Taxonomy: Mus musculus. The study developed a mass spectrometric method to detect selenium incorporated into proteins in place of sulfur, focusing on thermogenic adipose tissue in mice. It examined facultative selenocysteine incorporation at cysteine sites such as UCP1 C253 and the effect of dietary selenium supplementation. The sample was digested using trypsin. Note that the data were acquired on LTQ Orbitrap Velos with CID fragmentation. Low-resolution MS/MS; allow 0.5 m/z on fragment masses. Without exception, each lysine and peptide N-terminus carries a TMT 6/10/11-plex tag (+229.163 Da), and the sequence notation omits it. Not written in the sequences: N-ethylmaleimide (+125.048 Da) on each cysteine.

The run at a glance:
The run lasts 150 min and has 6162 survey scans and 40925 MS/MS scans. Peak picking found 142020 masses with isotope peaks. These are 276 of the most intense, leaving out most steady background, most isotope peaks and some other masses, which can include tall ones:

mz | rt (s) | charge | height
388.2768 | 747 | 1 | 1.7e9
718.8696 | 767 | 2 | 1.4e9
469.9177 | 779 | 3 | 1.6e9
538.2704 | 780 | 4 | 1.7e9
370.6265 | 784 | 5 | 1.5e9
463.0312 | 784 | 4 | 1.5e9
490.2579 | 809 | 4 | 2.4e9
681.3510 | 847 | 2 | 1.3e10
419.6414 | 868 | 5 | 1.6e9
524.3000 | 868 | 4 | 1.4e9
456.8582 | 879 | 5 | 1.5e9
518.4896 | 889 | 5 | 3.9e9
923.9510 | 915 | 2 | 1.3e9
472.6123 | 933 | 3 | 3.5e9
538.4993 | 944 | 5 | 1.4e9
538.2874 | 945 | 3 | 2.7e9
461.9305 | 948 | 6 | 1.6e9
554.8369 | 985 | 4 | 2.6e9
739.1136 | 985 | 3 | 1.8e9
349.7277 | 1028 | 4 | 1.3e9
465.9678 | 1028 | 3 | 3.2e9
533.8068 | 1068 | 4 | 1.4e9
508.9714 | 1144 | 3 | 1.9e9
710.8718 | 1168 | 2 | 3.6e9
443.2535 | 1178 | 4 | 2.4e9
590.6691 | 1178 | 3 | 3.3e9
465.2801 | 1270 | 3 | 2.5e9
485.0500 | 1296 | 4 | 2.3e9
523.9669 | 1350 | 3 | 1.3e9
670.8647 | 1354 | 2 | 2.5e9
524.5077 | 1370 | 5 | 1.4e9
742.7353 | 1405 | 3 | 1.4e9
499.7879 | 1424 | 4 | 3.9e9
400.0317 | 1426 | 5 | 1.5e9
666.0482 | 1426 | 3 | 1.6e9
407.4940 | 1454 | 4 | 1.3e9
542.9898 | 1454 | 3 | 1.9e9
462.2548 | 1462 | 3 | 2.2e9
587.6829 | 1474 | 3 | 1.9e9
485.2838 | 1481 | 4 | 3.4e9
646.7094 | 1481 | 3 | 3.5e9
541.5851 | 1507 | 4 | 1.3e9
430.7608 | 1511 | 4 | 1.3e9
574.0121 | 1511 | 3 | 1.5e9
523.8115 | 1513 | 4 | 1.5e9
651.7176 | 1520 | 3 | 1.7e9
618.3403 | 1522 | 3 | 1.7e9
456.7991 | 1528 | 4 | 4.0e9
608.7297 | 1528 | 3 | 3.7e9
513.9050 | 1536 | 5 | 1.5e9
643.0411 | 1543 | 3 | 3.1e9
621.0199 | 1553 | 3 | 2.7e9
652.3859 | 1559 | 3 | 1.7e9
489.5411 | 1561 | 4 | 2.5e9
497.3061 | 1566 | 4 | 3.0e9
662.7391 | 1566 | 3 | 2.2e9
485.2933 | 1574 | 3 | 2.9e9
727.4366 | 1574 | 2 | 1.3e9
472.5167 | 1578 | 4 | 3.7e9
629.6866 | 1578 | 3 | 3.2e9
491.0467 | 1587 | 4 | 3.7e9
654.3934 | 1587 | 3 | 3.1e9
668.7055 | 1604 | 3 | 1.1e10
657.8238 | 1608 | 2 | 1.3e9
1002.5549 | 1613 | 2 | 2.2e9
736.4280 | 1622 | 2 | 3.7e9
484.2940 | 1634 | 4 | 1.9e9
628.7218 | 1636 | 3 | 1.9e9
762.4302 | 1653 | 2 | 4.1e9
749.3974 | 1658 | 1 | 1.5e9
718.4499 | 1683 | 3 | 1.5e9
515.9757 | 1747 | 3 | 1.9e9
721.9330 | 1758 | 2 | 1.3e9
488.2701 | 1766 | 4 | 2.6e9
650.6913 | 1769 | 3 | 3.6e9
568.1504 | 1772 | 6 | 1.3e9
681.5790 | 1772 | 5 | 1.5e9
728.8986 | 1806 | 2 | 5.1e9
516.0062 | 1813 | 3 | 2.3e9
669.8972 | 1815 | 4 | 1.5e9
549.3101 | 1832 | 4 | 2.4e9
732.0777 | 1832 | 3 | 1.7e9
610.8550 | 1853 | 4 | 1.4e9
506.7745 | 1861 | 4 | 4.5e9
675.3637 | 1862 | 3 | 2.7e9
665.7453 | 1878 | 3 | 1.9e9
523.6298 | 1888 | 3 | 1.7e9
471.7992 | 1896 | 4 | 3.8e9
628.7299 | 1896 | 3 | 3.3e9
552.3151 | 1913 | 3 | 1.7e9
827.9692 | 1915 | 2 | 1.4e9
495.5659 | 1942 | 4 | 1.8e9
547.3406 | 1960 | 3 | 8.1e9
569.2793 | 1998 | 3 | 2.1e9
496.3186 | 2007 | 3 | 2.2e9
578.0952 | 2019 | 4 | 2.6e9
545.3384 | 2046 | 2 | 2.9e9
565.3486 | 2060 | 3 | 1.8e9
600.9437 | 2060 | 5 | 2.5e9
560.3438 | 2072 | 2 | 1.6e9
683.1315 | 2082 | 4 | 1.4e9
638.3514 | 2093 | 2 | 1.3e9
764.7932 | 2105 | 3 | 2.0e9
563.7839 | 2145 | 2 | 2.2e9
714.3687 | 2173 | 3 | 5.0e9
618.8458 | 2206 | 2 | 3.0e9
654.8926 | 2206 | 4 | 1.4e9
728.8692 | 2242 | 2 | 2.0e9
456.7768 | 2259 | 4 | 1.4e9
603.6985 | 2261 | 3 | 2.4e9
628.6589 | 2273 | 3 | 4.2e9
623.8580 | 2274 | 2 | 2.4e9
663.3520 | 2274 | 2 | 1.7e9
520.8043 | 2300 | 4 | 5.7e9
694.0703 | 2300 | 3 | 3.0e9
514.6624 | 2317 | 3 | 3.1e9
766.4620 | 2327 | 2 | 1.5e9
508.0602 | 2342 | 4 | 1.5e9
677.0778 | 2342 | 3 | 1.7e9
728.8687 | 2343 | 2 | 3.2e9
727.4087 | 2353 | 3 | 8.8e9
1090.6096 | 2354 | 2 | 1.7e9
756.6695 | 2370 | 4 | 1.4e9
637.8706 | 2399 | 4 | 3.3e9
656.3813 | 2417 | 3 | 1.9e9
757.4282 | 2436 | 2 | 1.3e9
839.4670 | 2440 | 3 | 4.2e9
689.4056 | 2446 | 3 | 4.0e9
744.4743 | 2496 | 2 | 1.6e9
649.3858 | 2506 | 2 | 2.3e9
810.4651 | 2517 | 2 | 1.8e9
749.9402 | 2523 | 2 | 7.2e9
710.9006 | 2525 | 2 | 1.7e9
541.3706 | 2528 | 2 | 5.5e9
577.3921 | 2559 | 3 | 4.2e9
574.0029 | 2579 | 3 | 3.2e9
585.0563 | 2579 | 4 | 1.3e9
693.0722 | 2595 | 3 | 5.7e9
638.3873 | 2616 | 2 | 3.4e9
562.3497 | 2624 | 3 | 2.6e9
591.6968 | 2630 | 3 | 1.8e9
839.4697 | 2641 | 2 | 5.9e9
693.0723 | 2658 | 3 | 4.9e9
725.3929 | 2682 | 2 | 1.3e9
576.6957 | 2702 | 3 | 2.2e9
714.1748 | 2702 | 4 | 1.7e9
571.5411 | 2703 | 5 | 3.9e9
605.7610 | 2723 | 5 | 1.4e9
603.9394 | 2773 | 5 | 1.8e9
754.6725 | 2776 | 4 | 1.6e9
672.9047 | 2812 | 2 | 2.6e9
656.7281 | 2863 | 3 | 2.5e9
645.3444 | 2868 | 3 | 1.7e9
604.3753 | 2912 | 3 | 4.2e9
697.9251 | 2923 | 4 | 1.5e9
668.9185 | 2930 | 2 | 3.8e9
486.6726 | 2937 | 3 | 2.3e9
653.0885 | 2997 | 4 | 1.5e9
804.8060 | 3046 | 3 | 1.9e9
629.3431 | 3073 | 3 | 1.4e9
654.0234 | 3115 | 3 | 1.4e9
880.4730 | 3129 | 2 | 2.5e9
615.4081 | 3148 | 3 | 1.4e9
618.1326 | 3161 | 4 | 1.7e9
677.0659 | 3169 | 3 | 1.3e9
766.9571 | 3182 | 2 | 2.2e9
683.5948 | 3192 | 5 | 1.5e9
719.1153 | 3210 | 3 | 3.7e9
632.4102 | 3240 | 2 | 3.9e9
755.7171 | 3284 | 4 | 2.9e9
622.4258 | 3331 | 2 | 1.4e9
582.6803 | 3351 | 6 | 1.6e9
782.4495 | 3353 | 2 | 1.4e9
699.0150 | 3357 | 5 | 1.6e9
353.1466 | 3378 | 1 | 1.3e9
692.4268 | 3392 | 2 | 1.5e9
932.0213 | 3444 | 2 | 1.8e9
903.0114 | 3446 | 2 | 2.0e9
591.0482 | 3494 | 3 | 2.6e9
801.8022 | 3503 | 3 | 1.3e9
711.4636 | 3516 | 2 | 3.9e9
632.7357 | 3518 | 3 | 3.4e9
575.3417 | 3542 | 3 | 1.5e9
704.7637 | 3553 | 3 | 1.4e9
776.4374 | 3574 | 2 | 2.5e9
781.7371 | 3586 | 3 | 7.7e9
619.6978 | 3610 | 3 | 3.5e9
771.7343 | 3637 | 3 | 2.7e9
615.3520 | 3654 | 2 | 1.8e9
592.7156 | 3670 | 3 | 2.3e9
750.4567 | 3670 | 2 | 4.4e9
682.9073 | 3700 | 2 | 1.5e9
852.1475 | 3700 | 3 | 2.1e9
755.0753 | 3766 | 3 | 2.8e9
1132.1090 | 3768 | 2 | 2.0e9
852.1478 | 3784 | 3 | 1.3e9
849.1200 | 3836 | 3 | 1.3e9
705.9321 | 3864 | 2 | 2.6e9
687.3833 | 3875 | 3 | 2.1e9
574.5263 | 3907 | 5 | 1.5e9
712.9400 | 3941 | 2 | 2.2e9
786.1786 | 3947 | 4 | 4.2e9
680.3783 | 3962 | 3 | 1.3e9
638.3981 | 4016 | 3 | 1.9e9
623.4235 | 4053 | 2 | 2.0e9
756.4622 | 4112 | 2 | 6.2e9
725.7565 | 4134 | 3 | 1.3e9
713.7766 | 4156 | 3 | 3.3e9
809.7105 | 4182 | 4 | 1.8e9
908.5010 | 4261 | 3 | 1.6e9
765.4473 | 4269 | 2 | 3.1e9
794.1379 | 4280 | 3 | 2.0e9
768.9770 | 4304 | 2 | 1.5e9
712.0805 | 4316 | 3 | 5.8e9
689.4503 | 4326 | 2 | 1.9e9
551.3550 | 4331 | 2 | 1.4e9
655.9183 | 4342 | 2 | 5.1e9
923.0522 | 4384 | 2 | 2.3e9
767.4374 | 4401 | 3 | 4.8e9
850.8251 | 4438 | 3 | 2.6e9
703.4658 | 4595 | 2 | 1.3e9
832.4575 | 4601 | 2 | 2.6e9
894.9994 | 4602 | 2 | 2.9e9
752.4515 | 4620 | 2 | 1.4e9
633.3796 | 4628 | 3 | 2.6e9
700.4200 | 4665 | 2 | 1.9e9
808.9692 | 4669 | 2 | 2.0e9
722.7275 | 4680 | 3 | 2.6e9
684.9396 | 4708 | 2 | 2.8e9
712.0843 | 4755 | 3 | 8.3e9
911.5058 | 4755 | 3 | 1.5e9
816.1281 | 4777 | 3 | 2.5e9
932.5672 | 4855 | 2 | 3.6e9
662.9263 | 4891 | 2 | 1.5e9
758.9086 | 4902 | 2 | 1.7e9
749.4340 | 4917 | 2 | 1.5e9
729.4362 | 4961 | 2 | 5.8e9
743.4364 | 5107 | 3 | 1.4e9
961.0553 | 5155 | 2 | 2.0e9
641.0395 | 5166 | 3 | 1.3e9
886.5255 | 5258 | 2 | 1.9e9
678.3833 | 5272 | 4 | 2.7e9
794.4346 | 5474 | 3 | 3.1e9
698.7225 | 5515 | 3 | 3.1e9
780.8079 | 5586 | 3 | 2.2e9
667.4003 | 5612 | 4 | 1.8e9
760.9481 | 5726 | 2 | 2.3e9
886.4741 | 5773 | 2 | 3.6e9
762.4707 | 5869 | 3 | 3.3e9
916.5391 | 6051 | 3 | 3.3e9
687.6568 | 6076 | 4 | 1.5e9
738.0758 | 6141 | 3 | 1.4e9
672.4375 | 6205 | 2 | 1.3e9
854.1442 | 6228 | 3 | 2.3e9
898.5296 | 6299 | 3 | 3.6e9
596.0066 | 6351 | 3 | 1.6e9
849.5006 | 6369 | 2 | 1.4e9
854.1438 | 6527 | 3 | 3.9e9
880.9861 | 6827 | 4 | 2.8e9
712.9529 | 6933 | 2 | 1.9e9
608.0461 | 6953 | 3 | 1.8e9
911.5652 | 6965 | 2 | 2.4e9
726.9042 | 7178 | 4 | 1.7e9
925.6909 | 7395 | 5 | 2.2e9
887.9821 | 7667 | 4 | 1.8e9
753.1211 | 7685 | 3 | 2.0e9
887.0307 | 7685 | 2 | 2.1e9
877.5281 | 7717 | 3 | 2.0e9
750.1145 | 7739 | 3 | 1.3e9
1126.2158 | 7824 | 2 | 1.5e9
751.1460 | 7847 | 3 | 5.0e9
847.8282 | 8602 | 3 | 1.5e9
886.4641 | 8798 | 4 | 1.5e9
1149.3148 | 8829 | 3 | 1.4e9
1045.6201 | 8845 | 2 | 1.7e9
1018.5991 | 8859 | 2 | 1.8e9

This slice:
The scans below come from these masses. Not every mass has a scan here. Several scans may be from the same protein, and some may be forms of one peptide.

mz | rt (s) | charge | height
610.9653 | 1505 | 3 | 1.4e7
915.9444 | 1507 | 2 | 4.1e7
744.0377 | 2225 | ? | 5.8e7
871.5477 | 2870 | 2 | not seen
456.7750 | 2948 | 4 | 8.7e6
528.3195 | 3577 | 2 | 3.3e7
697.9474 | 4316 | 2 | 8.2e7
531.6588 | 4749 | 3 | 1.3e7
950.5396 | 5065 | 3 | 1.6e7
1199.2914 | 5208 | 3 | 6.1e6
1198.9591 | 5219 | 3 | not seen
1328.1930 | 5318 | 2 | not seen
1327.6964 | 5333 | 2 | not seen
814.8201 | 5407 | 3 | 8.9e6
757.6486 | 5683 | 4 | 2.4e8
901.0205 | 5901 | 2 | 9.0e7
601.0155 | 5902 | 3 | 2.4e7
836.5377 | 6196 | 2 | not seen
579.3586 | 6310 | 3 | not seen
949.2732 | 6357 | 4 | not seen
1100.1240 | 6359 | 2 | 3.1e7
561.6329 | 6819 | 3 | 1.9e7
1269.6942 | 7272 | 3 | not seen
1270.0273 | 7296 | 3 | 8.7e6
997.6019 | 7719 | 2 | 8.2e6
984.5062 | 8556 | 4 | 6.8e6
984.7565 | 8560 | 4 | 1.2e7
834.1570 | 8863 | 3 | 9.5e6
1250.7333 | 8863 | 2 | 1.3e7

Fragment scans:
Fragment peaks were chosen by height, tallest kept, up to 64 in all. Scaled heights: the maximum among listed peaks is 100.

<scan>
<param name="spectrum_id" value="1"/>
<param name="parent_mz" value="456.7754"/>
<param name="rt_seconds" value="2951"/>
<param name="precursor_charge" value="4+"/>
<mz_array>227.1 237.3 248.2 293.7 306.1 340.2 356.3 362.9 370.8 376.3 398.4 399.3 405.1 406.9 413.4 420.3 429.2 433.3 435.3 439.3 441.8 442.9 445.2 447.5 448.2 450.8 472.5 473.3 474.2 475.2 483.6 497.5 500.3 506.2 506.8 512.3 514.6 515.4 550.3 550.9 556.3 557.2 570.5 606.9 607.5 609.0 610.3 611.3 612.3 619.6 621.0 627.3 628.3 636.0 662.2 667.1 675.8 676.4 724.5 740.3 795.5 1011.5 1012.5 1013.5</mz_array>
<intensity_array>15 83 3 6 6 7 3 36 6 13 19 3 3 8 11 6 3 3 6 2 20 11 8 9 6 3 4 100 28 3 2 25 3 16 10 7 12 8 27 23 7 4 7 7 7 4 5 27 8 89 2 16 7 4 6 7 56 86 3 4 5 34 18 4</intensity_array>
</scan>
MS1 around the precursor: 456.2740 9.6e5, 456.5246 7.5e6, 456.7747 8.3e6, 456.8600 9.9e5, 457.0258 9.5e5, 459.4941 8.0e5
Annotated peaks: y1 at 376.3, y2 at 473.3, y2^2 at 237.3, y7^2 at 514.6, y8^2 at 550.3, y9^2 at 606.9, b3 at 512.3, b4 at 611.3, b5^2 at 362.9, b6 at 795.5, b7^2 at 441.8, b8 at 1011.5, b10^2 at 619.6, b11^2 at 675.8, b8-H2O^2 at 497.5, b6^2 or b2 at 398.4, y2 isotope at 474.2, b4 isotope at 612.3, b8 isotope at 1012.5
Suggested sequence: APNVLASEPEIPK at M+1 [99%]
From: Adenylate kinase 2, mitochondrial (Ak2, Q9WTP6)

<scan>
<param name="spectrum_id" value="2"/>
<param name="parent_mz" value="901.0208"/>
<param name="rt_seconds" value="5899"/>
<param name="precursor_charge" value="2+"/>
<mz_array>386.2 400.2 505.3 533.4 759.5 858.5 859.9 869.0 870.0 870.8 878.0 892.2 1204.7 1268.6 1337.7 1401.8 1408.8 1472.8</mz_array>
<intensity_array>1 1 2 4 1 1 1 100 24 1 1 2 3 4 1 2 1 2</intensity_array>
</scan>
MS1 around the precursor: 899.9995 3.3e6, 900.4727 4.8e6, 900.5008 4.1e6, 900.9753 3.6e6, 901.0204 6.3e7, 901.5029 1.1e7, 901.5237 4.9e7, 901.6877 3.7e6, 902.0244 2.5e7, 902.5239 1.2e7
Annotated peaks: y4 at 400.2, y12 at 1268.6, y14 at 1472.8, b2 at 386.2, b3 at 533.4, b5 at 759.5, b6 at 858.5, b11 at 1401.8, a3 at 505.3
Suggested sequence: VGFPEVM(+15.99)LGILPGAR [90%]
From: Peroxisomal bifunctional enzyme (Ehhadh, Q9DBM2)

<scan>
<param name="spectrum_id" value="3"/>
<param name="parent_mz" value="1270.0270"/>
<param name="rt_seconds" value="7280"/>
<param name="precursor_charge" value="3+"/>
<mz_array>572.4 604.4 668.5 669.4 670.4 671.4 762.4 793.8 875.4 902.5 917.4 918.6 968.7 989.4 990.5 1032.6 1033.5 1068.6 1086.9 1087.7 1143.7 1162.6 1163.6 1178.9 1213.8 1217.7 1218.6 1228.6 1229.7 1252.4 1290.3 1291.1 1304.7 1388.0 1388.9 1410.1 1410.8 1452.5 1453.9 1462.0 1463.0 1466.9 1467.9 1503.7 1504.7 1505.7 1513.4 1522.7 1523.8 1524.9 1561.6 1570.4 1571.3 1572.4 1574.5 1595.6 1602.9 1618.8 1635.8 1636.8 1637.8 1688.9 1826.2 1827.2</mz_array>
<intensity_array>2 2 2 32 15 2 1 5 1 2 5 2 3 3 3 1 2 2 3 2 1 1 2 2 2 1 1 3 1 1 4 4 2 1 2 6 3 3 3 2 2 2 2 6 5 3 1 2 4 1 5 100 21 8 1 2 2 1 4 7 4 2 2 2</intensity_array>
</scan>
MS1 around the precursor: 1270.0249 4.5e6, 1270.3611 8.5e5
Annotated peaks: -
Suggested sequence: no confident match

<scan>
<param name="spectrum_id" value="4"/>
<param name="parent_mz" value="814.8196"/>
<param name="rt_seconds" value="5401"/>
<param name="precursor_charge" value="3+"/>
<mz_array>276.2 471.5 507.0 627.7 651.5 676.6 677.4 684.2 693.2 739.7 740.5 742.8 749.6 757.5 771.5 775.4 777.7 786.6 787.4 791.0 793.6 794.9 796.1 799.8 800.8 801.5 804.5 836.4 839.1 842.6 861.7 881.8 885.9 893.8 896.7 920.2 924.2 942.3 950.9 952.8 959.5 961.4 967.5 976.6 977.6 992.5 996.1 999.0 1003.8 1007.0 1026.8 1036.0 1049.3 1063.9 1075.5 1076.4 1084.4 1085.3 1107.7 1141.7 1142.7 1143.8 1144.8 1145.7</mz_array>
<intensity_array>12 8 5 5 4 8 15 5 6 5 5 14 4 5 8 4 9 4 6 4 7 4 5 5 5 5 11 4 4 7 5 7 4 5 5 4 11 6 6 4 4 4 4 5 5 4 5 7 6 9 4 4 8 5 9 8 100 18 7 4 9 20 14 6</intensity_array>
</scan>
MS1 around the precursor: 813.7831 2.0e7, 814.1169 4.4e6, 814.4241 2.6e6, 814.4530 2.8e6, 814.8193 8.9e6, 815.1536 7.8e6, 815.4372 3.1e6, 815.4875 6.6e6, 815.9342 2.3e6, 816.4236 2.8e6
Annotated peaks: y2 at 276.2, y6 at 976.6, y7 at 1075.5, y9^2 at 651.5, y16^2 at 1007.0, b6 at 842.6, b9 at 1141.7, b15^2 at 1026.8, b16^2 at 1084.4, y6-NH3 at 959.5, y11-H2O^2 or y11-NH3^2 at 742.8
Suggested sequence: SILNANVAELLVVEKDTR [99%]
From: Dimethyladenosine transferase 1, mitochondrial (Tfb1m, Q8JZM0)

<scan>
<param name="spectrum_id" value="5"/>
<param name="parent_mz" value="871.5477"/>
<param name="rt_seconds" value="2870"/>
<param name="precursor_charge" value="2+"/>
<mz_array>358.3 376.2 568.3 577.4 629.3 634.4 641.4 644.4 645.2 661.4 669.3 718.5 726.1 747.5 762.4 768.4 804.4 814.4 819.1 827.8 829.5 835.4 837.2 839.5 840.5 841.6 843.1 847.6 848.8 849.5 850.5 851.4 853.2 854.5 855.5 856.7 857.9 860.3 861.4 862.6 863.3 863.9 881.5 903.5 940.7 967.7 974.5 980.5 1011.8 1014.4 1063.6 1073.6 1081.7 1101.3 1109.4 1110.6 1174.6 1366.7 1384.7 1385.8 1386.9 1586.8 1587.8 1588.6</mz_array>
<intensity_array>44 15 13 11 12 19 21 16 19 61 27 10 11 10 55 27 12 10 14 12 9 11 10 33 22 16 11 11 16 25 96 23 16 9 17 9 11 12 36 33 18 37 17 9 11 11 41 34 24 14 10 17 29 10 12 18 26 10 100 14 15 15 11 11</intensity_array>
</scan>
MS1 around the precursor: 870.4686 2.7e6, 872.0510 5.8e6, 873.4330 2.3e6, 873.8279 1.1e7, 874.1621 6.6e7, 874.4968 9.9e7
Annotated peaks: y1 at 376.2, y4 at 661.4, y5 at 762.4, y6 at 861.4, y7 at 974.5, y8 at 1073.6, y9 at 1174.6, y11 at 1384.7, b3 at 568.3, b4 at 669.3, b5 at 768.4, b6 at 881.5, b7 at 980.5, b8 at 1081.7, b11 at 1366.7, b8-H2O at 1063.6, a4 at 641.4, b1 or y1-H2O at 358.3, y4-NH3 or y10^2 at 644.4, y11 isotope at 1385.8
Suggested sequence: QPLTVIVTPTSK [99%]
From: E3 ubiquitin-protein ligase Itchy (Itch, Q8C863)

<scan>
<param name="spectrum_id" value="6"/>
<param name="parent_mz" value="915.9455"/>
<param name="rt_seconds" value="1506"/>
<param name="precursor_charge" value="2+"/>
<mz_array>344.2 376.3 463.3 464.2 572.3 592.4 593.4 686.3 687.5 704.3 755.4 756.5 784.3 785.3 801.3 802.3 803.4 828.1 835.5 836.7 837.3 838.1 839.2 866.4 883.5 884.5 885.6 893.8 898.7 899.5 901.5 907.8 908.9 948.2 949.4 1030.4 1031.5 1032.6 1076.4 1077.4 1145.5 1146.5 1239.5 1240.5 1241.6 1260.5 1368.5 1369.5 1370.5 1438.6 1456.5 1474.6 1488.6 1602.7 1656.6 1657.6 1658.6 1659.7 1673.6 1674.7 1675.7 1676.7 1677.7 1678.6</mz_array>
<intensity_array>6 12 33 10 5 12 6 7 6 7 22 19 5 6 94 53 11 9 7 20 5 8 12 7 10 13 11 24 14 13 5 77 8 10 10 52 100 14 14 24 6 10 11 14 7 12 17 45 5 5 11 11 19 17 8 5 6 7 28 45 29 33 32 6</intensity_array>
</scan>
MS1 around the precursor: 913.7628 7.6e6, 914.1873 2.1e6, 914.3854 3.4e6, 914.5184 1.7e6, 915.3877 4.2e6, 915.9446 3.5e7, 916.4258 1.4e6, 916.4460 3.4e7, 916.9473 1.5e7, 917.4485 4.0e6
Annotated peaks: y1 at 376.3, y2 at 463.3, y3 at 592.4, y4 at 755.4, y5 at 883.5, y6 at 1030.4, y7 at 1145.5, b1 at 344.2, b2 at 572.3, b3 at 686.3, b4 at 801.3, b5 at 948.2, b6 at 1076.4, b7 at 1239.5, b8 at 1368.5, y5-NH3 at 866.4, b4-NH3 at 784.3, b9-NH3 at 1438.6, prec-NH3^2 at 907.8, y2 isotope at 464.2, y3 isotope at 593.4, b4 isotope at 802.3
Suggested sequence: NCNDFQYESK [99%]
From: 14-3-3 protein eta (Ywhah, P68510)

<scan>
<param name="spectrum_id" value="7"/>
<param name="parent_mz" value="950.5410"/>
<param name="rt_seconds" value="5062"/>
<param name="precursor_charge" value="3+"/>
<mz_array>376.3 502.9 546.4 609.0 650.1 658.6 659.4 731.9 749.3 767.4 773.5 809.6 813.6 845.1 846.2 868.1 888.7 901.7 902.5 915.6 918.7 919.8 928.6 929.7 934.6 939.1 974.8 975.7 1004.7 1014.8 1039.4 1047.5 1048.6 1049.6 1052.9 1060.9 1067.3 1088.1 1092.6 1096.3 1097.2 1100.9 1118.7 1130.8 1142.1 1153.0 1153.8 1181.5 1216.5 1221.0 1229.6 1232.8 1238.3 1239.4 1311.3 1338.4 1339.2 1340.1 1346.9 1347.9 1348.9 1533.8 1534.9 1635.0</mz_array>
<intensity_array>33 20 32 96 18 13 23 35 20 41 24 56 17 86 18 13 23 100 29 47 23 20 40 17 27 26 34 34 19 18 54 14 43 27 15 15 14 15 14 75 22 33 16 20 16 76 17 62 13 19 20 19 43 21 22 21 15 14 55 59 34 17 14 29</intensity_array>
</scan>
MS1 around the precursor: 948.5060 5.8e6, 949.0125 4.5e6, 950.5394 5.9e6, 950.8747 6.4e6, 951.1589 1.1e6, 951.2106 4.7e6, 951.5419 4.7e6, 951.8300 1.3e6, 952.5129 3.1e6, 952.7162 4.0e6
Annotated peaks: y1 at 376.3, y3 at 546.4, y4 at 659.4, y5 at 773.5, y7 at 1048.6, y9 at 1232.8, y18^2 at 1100.9, y20^2 at 1229.6, b3 at 650.1, b4 at 749.3, b6 at 1004.7, b6^2 at 502.9, b8 at 1216.5, b8^2 at 609.0, b9^2 at 658.6, b12^2 at 809.6, b13^2 at 845.1, b15^2 at 974.8, b16^2 at 1039.4, b17^2 at 1096.3, b18^2 at 1153.0, b19^2 at 1181.5, b14^2 or y6 at 901.7, y7 isotope at 1049.6
Suggested sequence: YQEVVRPDVSSQAIFQNLGIK [99%]
From: Dimethyladenosine transferase 2, mitochondrial (Tfb2m, Q3TL26)

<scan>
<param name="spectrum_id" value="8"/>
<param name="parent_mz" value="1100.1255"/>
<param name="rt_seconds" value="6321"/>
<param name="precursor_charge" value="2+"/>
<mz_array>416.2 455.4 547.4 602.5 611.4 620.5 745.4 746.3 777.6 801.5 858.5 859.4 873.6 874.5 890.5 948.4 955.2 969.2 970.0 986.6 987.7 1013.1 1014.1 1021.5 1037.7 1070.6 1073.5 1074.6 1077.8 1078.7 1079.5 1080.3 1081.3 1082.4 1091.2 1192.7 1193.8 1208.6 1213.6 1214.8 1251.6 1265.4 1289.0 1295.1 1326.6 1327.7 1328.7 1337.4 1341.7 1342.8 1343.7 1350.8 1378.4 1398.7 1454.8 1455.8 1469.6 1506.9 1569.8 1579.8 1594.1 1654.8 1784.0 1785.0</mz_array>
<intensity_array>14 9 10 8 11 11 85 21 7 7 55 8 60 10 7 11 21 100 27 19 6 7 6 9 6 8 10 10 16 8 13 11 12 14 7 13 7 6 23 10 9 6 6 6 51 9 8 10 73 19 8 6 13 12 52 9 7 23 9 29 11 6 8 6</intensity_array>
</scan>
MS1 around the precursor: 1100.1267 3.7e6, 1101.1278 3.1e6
Annotated peaks: y3 at 620.5, y6 at 873.6, y7 at 986.6, y10 at 1341.7, y11 at 1454.8, y12 at 1569.8, y14 at 1784.0, b2 at 416.2, b5 at 745.4, b6 at 858.5, b9 at 1213.6, b10 at 1326.6, b13 at 1579.8, b14^2 at 969.2, y3-H2O or a4 at 602.5, prec-H2O^2 at 1091.2, b5 isotope at 746.3, b6 isotope at 859.4, y6 isotope at 874.5, y7 isotope at 987.7, b9 isotope at 1214.8, b10 isotope at 1327.7, y10 isotope at 1342.8, y11 isotope at 1455.8, y14 isotope at 1785.0
Suggested sequence: ADTLDLPEELPGVKPF [99%]
From: Methylmalonyl-CoA mutase, mitochondrial (Mmut, P16332)

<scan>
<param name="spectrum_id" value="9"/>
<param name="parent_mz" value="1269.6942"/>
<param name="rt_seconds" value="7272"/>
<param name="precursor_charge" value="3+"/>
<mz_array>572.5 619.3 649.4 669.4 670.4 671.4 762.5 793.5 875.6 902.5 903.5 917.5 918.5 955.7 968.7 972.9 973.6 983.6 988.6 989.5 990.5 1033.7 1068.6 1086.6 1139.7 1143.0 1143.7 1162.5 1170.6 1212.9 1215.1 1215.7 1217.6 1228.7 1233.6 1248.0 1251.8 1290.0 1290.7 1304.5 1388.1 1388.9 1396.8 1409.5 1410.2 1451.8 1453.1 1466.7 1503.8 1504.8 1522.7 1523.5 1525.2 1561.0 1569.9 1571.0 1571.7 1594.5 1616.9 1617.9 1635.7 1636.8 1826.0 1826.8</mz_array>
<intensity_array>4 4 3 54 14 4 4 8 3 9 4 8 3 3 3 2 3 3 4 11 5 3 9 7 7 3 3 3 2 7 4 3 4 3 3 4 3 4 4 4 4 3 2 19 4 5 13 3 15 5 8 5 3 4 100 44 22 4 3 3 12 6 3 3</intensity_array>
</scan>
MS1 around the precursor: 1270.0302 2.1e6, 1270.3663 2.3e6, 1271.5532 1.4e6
Annotated peaks: y3 at 572.5, y4 at 669.4, y9 at 1228.7, y10^2 at 793.5, y16^2 at 1086.6, y26^3 at 1068.6, b8 at 1033.7, b9 at 1162.5, b10 at 1233.6, b11 at 1304.5, b13 at 1522.7, b14 at 1635.7, b26^2 at 1569.9, b24-H2O^2 at 1453.1, y4 isotope at 670.4, b14 isotope at 1636.8
Suggested sequence: GSMVGPFQEAAFALPVSGMDKPVFTDPPVK [90%]
From: Peptidyl-prolyl cis-trans isomerase NIMA-interacting 4 (Pin4, Q9CWW6)

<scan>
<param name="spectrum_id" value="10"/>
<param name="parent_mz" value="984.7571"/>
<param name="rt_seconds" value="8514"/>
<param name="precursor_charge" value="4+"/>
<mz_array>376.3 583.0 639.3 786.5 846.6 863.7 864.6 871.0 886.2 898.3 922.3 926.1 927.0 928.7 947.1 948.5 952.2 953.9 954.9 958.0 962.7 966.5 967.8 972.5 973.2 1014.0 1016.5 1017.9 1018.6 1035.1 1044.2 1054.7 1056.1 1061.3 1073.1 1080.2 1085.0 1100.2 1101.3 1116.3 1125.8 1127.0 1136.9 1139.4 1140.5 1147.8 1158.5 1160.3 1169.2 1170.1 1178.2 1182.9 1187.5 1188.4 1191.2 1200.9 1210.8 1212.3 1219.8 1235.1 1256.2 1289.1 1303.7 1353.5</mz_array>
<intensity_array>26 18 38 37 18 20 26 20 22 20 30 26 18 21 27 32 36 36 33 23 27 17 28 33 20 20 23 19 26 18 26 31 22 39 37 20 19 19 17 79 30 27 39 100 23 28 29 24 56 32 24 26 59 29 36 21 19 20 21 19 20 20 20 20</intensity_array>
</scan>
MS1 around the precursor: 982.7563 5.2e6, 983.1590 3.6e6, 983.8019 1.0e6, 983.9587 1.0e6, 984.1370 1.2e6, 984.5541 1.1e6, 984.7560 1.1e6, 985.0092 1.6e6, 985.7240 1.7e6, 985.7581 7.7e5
Annotated peaks: y1 at 376.3, y7 at 1016.5, y12^2 at 928.7, y16^2 at 1169.2, y18^2 at 1256.2, b13^2 at 898.3
Suggested sequence: VSYPLCFIFSSPVGCKPEQQMMYAGSK at M+1 [65%]; something else [35%]
From: Glia maturation factor beta (Gmfb, Q9CQI3) (or a close relative), if the peptide is right

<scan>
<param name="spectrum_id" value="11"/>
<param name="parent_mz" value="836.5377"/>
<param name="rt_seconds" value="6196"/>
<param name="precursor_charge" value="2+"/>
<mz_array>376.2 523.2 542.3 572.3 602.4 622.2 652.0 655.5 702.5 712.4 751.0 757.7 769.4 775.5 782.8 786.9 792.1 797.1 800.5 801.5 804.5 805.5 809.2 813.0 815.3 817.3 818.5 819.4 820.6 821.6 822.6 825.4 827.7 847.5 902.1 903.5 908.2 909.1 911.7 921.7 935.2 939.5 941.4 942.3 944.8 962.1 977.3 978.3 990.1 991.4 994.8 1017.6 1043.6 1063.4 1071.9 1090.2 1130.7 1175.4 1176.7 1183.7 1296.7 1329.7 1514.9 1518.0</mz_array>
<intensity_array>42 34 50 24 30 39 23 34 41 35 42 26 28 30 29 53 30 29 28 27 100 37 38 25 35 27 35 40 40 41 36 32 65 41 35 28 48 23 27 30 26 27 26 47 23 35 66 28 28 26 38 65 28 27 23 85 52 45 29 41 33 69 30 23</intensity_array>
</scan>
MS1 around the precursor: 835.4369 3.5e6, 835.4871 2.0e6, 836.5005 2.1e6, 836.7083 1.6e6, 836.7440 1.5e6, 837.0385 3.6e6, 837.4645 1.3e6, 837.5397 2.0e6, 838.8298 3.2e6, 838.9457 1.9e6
Annotated peaks: y1 at 376.2, y3 at 602.4, y5 at 847.5, y7 at 1017.6, y8 at 1130.7, y10 at 1329.7, b3 at 542.3, b4 at 655.5, b5 at 712.4, b6 at 825.4, b7 at 939.5, b9 at 1183.7, b10 at 1296.7, prec-H2O^2 at 827.7
Suggested sequence: IAQLGINMLLK [99%]
From: AarF domain containing kinase 2 (Adck2, A0A0R4J1X6)

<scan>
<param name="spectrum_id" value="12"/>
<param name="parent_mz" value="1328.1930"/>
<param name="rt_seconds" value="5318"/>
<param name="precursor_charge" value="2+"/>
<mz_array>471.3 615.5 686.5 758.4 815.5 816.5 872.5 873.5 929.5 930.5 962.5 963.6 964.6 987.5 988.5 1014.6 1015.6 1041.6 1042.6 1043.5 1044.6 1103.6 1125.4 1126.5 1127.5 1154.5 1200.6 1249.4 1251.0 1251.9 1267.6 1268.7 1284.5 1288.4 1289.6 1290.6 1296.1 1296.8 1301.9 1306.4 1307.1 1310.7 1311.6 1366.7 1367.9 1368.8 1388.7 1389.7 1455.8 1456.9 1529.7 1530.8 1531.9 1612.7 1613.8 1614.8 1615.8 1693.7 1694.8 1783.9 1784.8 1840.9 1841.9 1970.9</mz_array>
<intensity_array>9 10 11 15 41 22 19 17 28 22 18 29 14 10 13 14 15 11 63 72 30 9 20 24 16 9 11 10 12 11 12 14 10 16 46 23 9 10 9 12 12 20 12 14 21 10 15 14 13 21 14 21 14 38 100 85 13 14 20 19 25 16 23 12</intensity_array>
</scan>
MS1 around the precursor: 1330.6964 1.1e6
Annotated peaks: y4 at 758.4, y5 at 815.5, y6 at 962.5, y7 at 1125.4, y11 at 1613.8, y13 at 1783.9, b2 at 471.3, b4 at 615.5, b5 at 686.5, b7 at 872.5, b8 at 929.5, b9 at 1042.6, b11 at 1268.7, b12 at 1367.9, b13 at 1530.8, b15 at 1840.9, a9 at 1014.6, y5 isotope at 816.5, b12 isotope at 1368.8, b13 isotope at 1531.9, y11 isotope at 1614.8, y13 isotope at 1784.8
Suggested sequence: QLGSAGEGLPQ(+0.98)VYYFGPCGK [50%]; QLGSAGEGLPQVYYFGPCGK at M+1 [40%]
The extra dalton could be deamidation or an isotope peak.
From: Casein kinase I isoform gamma-1 (Csnk1g1, Q8BTH8)

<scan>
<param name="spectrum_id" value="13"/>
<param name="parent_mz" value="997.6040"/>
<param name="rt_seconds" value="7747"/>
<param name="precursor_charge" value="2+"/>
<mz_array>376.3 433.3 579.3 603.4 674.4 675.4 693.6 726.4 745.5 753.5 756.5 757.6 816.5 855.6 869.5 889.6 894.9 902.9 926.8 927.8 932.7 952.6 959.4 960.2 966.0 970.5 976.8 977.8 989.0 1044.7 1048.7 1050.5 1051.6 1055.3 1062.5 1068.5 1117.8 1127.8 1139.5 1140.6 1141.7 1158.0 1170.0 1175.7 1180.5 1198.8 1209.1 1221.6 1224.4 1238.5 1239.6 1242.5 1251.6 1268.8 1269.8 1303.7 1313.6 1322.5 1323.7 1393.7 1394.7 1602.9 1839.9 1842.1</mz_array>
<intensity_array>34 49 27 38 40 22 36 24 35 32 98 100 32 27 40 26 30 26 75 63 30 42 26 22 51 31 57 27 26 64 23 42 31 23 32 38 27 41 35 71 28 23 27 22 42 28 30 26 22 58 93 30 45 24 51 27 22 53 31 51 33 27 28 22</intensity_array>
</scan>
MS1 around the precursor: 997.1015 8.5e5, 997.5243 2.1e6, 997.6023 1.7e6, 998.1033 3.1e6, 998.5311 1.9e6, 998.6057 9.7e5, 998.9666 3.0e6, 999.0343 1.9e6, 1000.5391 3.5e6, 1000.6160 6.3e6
Annotated peaks: y1 at 376.3, y2 at 433.3, y5 at 756.5, y6 at 855.6, y7 at 926.8, y11 at 1268.8, b2 at 579.3, b3 at 726.4, b7 at 1068.5, b8 at 1139.5, b9 at 1238.5, b7-H2O at 1050.5, b7-H2O isotope at 1051.6
Suggested sequence: YWFAATVAVPLIGK [99%]
From: Derlin-1 (Derl1, Q99J56)

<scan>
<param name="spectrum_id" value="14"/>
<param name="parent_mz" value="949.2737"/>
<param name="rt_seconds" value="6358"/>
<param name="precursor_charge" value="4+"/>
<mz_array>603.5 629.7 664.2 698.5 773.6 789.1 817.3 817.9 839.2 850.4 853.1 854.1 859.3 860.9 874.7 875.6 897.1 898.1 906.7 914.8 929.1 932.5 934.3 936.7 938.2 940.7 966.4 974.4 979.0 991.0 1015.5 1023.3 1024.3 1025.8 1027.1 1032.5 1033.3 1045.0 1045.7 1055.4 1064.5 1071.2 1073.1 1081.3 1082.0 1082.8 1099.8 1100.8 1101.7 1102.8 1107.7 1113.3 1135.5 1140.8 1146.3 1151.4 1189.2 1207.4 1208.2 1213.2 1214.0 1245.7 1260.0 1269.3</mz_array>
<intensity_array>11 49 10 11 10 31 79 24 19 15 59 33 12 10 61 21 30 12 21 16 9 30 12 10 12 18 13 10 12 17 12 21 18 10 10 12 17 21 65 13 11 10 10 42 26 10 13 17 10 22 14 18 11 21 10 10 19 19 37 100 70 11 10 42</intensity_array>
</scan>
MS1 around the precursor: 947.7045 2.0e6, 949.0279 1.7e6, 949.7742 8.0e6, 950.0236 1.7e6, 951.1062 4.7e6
Annotated peaks: y3 at 603.5, y5 at 773.6, y9^2 at 629.7, y12^2 at 817.3, b4 at 698.5, b9^2 at 789.1, b10^2 at 853.1, b14^2 at 1081.3, y13^2 or y6 at 874.7
Suggested sequence: NLQLFMENKQPEDDLFDRLNTGILNK at M+1 [65%]; NLQLFMENKQPEDDLFDRLN(+0.98)TGILNK [15%]; something else [20%]
The extra dalton could be deamidation or an isotope peak.
From: DNA topoisomerase 1 (Top1, Q04750), if the peptide is right

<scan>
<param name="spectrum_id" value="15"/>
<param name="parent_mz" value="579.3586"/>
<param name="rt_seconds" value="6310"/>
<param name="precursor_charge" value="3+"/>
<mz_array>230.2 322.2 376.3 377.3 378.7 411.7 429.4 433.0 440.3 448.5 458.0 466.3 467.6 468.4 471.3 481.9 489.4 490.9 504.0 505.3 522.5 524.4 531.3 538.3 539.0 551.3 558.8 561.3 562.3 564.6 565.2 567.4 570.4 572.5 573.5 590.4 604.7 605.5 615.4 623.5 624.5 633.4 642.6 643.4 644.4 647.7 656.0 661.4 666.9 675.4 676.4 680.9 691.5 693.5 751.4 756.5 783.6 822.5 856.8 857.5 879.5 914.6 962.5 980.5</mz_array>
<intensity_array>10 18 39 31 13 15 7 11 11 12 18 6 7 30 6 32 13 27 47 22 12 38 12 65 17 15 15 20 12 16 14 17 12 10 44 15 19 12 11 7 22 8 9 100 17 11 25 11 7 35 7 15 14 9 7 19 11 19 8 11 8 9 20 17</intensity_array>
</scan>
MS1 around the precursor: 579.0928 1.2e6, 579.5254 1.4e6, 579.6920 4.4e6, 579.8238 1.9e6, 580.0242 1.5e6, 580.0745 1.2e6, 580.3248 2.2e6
Annotated peaks: -
Suggested sequence: unidentified

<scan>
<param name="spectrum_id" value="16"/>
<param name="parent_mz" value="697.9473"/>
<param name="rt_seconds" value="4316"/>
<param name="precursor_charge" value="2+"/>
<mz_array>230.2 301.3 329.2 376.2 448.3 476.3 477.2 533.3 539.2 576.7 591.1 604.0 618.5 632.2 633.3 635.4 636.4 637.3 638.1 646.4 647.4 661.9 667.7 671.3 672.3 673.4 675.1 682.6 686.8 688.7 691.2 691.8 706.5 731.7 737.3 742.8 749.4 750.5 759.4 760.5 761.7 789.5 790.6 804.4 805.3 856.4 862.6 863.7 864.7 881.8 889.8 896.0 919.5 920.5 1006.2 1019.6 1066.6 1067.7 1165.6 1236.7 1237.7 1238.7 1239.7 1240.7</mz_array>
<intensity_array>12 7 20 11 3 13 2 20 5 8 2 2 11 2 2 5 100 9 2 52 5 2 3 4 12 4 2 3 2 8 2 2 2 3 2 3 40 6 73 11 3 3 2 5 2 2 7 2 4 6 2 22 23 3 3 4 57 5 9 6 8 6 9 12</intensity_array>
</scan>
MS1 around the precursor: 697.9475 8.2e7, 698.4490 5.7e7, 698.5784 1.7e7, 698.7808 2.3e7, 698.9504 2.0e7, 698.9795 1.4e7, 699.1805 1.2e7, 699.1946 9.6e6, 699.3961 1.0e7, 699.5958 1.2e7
Annotated peaks: y1 at 376.2, y2 at 539.2, y3 at 636.4, y4 at 749.4, y5 at 862.6, y6 at 919.5, y7 at 1066.6, b1 at 329.2, b2 at 476.3, b3 at 533.3, b4 at 646.4, b5 at 759.4, b6 at 856.4, b7 at 1019.6, a1 at 301.3, a2 at 448.3, a4 or y3-H2O at 618.5, b2 isotope at 477.2, y3 isotope at 637.3, b4 isotope at 647.4, y4 isotope at 750.5, b5 isotope at 760.5, y5 isotope at 863.7, y6 isotope at 920.5, y7 isotope at 1067.7
Suggested sequence: VFGILPYK [99%]
From: Dimethyladenosine transferase 2, mitochondrial (Tfb2m, Q3TL26)

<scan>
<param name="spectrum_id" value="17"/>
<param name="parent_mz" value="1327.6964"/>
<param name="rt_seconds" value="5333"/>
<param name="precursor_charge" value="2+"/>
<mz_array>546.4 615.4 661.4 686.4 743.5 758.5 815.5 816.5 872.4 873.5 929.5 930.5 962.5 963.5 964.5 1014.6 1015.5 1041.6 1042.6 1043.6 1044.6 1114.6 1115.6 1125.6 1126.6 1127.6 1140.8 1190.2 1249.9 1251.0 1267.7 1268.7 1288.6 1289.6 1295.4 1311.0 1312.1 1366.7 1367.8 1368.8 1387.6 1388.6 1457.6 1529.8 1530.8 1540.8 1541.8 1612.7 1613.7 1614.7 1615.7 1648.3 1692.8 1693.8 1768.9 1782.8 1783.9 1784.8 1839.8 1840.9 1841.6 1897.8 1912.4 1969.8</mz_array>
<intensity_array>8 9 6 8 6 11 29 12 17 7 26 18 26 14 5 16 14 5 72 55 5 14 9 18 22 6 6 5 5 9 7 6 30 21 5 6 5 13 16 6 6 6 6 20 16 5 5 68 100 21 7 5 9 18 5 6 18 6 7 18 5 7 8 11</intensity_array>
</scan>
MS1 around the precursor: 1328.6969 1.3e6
Annotated peaks: y3 at 661.4, y5 at 815.5, y6 at 962.5, y7 at 1125.6, y8 at 1288.6, y9 at 1387.6, y11 at 1612.7, y13 at 1782.8, b4 at 615.4, b5 at 686.4, b6 at 743.5, b7 at 872.4, b8 at 929.5, b9 at 1042.6, b11 at 1267.7, b12 at 1366.7, b13 at 1529.8, b14 at 1692.8, b15 at 1839.8, a9 at 1014.6, y4 or y10^2 at 758.5, y5 isotope at 816.5, b7 isotope at 873.5, b8 isotope at 930.5, y6 isotope at 963.5, b9 isotope at 1043.6, b11 isotope at 1268.7, y8 isotope at 1289.6, y9 isotope at 1388.6, b13 isotope at 1530.8
Suggested sequence: QLGSAGEGLPQVYYFGPCGK [99%]
From: Casein kinase I isoform gamma-1 (Csnk1g1, Q8BTH8)

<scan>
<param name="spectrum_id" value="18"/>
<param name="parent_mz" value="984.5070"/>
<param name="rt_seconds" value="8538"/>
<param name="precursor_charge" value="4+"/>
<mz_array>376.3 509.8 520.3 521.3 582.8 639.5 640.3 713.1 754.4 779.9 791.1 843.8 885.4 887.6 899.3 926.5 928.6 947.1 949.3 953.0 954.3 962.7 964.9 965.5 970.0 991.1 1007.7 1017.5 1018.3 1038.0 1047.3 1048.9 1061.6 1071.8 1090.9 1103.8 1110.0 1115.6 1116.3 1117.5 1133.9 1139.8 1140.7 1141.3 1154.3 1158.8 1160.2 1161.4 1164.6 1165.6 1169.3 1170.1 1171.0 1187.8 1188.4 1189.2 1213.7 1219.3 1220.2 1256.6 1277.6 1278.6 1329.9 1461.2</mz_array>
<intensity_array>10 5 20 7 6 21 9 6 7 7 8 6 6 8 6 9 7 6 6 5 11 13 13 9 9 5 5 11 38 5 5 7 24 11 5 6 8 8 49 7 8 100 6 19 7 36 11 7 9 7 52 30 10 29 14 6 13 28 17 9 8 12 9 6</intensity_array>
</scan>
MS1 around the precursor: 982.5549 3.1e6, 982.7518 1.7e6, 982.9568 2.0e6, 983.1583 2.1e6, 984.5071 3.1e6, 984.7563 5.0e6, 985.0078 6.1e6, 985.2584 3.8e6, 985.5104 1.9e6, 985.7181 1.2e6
Annotated peaks: y1 at 376.3, y3 at 520.3, y5 at 754.4, y6 at 885.4, y12^2 at 928.6, y16^2 at 1169.3, y16^3 at 779.9, y18^2 at 1256.6, y19^2 at 1329.9, b6 at 1017.5, b7 at 1164.6, b8 at 1277.6, b8^2 at 639.5, b14^2 at 926.5, b16^2 at 1219.3, y16-H2O^2 at 1160.2, y3 isotope at 521.3, b7 isotope at 1165.6
Suggested sequence: VSYPLCFIFSSPVGCKPEQQMMYAGSK [90%]
From: Glia maturation factor beta (Gmfb, Q9CQI3) (or a close relative)

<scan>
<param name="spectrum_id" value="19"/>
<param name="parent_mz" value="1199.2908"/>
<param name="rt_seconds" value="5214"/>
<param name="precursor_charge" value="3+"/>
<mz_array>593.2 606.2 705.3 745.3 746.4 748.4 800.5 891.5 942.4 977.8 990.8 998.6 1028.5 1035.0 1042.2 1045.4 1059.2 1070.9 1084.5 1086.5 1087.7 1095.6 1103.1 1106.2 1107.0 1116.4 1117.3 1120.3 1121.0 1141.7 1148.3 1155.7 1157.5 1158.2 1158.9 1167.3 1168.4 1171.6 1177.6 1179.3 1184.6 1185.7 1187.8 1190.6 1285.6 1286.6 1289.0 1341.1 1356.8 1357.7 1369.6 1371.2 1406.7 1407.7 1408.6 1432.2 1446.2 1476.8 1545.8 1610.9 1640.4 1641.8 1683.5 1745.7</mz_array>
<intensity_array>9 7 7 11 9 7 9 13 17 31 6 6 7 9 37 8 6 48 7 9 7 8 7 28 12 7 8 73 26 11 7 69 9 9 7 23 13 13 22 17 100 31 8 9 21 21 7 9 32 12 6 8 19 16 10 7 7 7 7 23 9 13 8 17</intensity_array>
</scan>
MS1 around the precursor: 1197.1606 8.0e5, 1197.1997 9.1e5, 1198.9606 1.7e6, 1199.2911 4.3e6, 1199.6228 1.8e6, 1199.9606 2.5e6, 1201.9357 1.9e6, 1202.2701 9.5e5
Annotated peaks: y3 at 606.2, y4 at 705.3, y6 at 891.5, y9 at 1184.6, y10 at 1285.6, y11 at 1356.8, y14 at 1641.8, y19^2 at 1095.6, b5 at 800.5, b8 at 1045.4, b11 at 1406.7, b14 at 1745.7, b15^2 at 942.4, b16^2 at 977.8, b17^2 at 1042.2, b18^2 at 1070.9, b19^2 at 1120.3, b20^2 at 1155.7, b28^2 at 1545.8, y9 isotope at 1185.7, y10 isotope at 1286.6, y11 isotope at 1357.7, b11 isotope at 1407.7
Suggested sequence: SPSWISASMTEPLEHAEGVATPPVGEVTEK at M+1 [99%]
From: A-kinase anchor protein 12 (Akap12, Q9WTQ5)

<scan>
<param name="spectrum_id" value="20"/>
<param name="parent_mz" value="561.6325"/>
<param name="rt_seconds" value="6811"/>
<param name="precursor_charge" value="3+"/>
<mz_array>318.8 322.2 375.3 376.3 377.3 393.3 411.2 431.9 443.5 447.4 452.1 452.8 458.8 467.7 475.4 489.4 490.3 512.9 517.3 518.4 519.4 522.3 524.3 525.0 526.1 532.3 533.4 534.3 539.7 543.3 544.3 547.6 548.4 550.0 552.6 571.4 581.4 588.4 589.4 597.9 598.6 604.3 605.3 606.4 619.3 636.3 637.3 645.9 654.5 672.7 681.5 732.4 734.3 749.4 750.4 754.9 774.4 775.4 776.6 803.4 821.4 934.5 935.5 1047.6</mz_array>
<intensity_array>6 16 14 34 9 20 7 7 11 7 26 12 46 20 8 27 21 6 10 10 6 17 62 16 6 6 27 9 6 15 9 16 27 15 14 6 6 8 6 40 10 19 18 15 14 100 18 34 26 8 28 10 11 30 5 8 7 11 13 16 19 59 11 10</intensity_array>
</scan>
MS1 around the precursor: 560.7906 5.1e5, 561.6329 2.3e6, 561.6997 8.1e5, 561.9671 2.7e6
Annotated peaks: y2 at 322.2, y3 at 393.3, y4 at 522.3, y5 at 636.3, y5^2 at 318.8, y6 at 749.4, y7^2 at 431.9, y8^2 at 475.4, b2 at 571.4, b3 at 734.3, b4 at 821.4, b4^2 at 411.2, b5 at 934.5, b5^2 at 467.7, b6 at 1047.6, b6^2 at 524.3, b7^2 at 581.4, b8^2 at 645.9, b9^2 at 681.5, b10^2 at 754.9, y5-NH3 at 619.3, y6-NH3 at 732.4, b4-H2O at 803.4, b5-H2O^2 at 458.8, a2 at 543.3, y6^2 or y3-H2O at 375.3, y5 isotope at 637.3, y6 isotope at 750.4, b5 isotope at 935.5
Suggested sequence: CLYSLINEAFR [99%]
From: Peroxisomal bifunctional enzyme (Ehhadh, Q9DBM2)

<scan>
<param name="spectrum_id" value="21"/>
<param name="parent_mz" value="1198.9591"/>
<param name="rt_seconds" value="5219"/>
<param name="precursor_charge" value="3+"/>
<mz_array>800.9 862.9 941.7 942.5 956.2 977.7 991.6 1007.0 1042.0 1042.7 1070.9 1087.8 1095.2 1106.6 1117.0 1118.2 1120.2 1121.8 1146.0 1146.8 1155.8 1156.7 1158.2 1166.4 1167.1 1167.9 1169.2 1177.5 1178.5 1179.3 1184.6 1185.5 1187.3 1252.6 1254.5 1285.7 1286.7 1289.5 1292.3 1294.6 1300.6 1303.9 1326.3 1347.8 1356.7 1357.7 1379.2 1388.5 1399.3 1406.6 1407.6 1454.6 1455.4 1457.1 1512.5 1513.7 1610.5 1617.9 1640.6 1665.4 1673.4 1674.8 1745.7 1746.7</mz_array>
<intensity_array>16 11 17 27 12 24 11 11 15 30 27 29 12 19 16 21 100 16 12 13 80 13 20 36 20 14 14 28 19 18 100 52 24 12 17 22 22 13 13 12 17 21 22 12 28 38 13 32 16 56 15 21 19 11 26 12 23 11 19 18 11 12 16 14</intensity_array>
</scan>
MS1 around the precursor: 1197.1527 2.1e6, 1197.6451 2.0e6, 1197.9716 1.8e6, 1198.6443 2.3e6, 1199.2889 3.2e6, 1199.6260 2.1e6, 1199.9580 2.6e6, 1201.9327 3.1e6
Annotated peaks: y9 at 1184.6, y10 at 1285.7, y11 at 1356.7, y19^2 at 1095.2, b11 at 1406.6, b14 at 1745.7, b16^2 at 977.7, b17^2 at 1042.0, b19^2 at 1120.2, b20^2 at 1155.8, b22^2 at 1254.5, b29^2 at 1610.5, b11-H2O at 1388.5, y9 isotope at 1185.5, y10 isotope at 1286.7, b11 isotope at 1407.6, b14 isotope at 1746.7
Suggested sequence: SPSWISASMTEPLEHAEGVATPPVGEVTEK [90%]
From: A-kinase anchor protein 12 (Akap12, Q9WTQ5)

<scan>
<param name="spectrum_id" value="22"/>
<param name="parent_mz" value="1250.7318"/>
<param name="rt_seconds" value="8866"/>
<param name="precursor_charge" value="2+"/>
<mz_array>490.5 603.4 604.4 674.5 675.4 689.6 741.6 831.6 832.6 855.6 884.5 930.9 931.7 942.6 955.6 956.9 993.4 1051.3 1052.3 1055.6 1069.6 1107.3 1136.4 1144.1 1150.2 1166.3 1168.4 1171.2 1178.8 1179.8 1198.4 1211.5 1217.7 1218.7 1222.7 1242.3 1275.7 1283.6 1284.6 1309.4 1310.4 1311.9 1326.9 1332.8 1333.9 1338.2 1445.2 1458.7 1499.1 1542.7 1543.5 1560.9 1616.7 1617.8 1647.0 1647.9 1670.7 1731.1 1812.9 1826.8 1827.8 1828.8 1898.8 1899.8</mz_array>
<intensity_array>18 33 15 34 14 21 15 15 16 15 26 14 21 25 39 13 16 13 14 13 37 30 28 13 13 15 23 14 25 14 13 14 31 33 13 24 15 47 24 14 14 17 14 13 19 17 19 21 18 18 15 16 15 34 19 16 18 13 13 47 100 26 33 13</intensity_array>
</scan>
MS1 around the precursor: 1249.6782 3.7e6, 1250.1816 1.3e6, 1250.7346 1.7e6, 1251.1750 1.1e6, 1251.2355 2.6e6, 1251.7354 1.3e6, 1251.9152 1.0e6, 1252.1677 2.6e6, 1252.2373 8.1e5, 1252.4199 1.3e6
Annotated peaks: y4 at 689.6, y6 at 831.6, y10 at 1217.7, y11 at 1332.8, y15 at 1647.0, y18^2 at 1051.3, b4 at 741.6, b8 at 1055.6, b9 at 1168.4, b10 at 1283.6, b17 at 1898.8, b10 isotope at 1284.6, y15 isotope at 1647.9, b17 isotope at 1899.8
Suggested sequence: IGCLLSGGLDSSLVAASLLK [99%]
From: Asparagine synthetase [glutamine-hydrolyzing] (Asns, Q61024)

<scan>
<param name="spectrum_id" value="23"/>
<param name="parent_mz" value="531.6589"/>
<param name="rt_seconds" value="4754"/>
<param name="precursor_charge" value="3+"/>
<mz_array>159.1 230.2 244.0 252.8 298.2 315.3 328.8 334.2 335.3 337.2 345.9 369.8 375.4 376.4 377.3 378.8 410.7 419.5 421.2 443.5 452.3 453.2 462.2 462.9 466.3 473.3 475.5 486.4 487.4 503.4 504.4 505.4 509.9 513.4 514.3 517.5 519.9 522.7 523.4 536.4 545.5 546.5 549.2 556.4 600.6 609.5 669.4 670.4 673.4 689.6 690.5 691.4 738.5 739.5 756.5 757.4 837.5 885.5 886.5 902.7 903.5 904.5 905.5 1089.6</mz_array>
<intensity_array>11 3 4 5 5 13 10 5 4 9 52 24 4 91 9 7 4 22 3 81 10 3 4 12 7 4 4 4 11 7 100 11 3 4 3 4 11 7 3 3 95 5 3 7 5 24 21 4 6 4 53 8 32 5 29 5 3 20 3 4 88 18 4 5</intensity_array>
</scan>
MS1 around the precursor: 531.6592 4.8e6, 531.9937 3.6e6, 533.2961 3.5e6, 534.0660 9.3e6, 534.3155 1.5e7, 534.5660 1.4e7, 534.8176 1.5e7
Annotated peaks: y1 at 376.4, y2 at 504.4, y2^2 at 252.8, y3 at 690.5, y3^2 at 345.9, y4 at 837.5, y4^2 at 419.5, y5^2 at 462.9, b4 at 556.4, b5 at 669.4, b6 at 756.5, b6^2 at 378.8, b7 at 903.5, b7^2 at 452.3, b8 at 1089.6, b8^2 at 545.5, b9^2 at 609.5, y2-H2O at 486.4, y2-NH3 at 487.4, y3-NH3 at 673.4, b6-H2O at 738.5, b6-H2O^2 at 369.8, b7-H2O at 885.5, b7-H2O^2 at 443.5, b8-H2O^2 at 536.4, imm. W at 159.1, y1 isotope at 377.3, y2 isotope at 505.4, b5 isotope at 670.4, y3 isotope at 691.4, b6-H2O isotope at 739.5, b6 isotope at 757.4, b7-H2O isotope at 886.5, b7 isotope at 904.5
Suggested sequence: AIAALSFWQK [99%]
From: TraB domain-containing protein (Trabd, Q99JY4)

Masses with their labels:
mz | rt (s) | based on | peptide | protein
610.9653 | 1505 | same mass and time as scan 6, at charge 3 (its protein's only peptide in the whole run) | NCNDFQYESK | Ywhah (rests on one peptide)
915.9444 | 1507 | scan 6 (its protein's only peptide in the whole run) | NCNDFQYESK | Ywhah (rests on one peptide)
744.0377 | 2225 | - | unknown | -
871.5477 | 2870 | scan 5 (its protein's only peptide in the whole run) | QPLTVIVTPTSK | Itch (rests on one peptide)
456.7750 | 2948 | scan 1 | APNVLASEPEIPK at M+1 | Ak2
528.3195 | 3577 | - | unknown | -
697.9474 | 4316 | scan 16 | VFGILPYK | Tfb2m
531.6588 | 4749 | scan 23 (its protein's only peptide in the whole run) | AIAALSFWQK | Trabd (rests on one peptide)
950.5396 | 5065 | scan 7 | YQEVVRPDVSSQAIFQNLGIK | Tfb2m
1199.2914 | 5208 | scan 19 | SPSWISASMTEPLEHAEGVATPPVGEVTEK at M+1 | Akap12
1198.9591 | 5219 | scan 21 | SPSWISASMTEPLEHAEGVATPPVGEVTEK | Akap12
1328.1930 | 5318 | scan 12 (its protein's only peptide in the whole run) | QLGSAGEGLPQ(+0.98)VYYFGPCGK (uncertain) | Csnk1g1 (rests on one peptide)
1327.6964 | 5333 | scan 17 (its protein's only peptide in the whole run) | QLGSAGEGLPQVYYFGPCGK | Csnk1g1 (rests on one peptide)
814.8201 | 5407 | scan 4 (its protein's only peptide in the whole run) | SILNANVAELLVVEKDTR | Tfb1m (rests on one peptide)
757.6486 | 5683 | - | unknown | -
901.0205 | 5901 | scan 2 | VGFPEVM(+15.99)LGILPGAR | Ehhadh
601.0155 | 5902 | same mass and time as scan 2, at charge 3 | VGFPEVM(+15.99)LGILPGAR | Ehhadh
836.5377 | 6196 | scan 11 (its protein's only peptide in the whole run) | IAQLGINMLLK | Adck2 (rests on one peptide)
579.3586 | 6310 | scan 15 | unknown | -
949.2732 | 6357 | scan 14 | NLQLFMENKQPEDDLFDRLNTGILNK at M+1 (uncertain) | Top1, if the peptide is right
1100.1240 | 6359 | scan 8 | ADTLDLPEELPGVKPF | Mmut
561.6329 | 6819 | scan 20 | CLYSLINEAFR | Ehhadh
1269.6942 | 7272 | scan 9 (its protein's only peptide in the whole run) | GSMVGPFQEAAFALPVSGMDKPVFTDPPVK | Pin4 (rests on one peptide)
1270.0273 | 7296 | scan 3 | unknown | -
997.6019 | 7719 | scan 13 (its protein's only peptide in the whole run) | YWFAATVAVPLIGK | Derl1 (rests on one peptide)
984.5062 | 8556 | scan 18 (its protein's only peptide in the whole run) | VSYPLCFIFSSPVGCKPEQQMMYAGSK | Gmfb (or a close relative) (rests on one peptide)
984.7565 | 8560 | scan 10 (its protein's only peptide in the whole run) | VSYPLCFIFSSPVGCKPEQQMMYAGSK at M+1 (uncertain) | Gmfb (or a close relative), if the peptide is right (rests on one peptide)
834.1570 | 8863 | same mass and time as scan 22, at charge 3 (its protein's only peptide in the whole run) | IGCLLSGGLDSSLVAASLLK | Asns (rests on one peptide)
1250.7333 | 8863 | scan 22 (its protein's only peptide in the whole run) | IGCLLSGGLDSSLVAASLLK | Asns (rests on one peptide)

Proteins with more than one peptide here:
- Scans 2 and 20: 2 peptides of Peroxisomal bifunctional enzyme (Ehhadh, Q9DBM2). These scans cover residues 118-132 and 618-628 of its 718 residues.
- Scans 7 and 16: 2 peptides of Dimethyladenosine transferase 2, mitochondrial (Tfb2m, Q3TL26). These scans cover residues 157-177 and 189-196 of its 396 residues.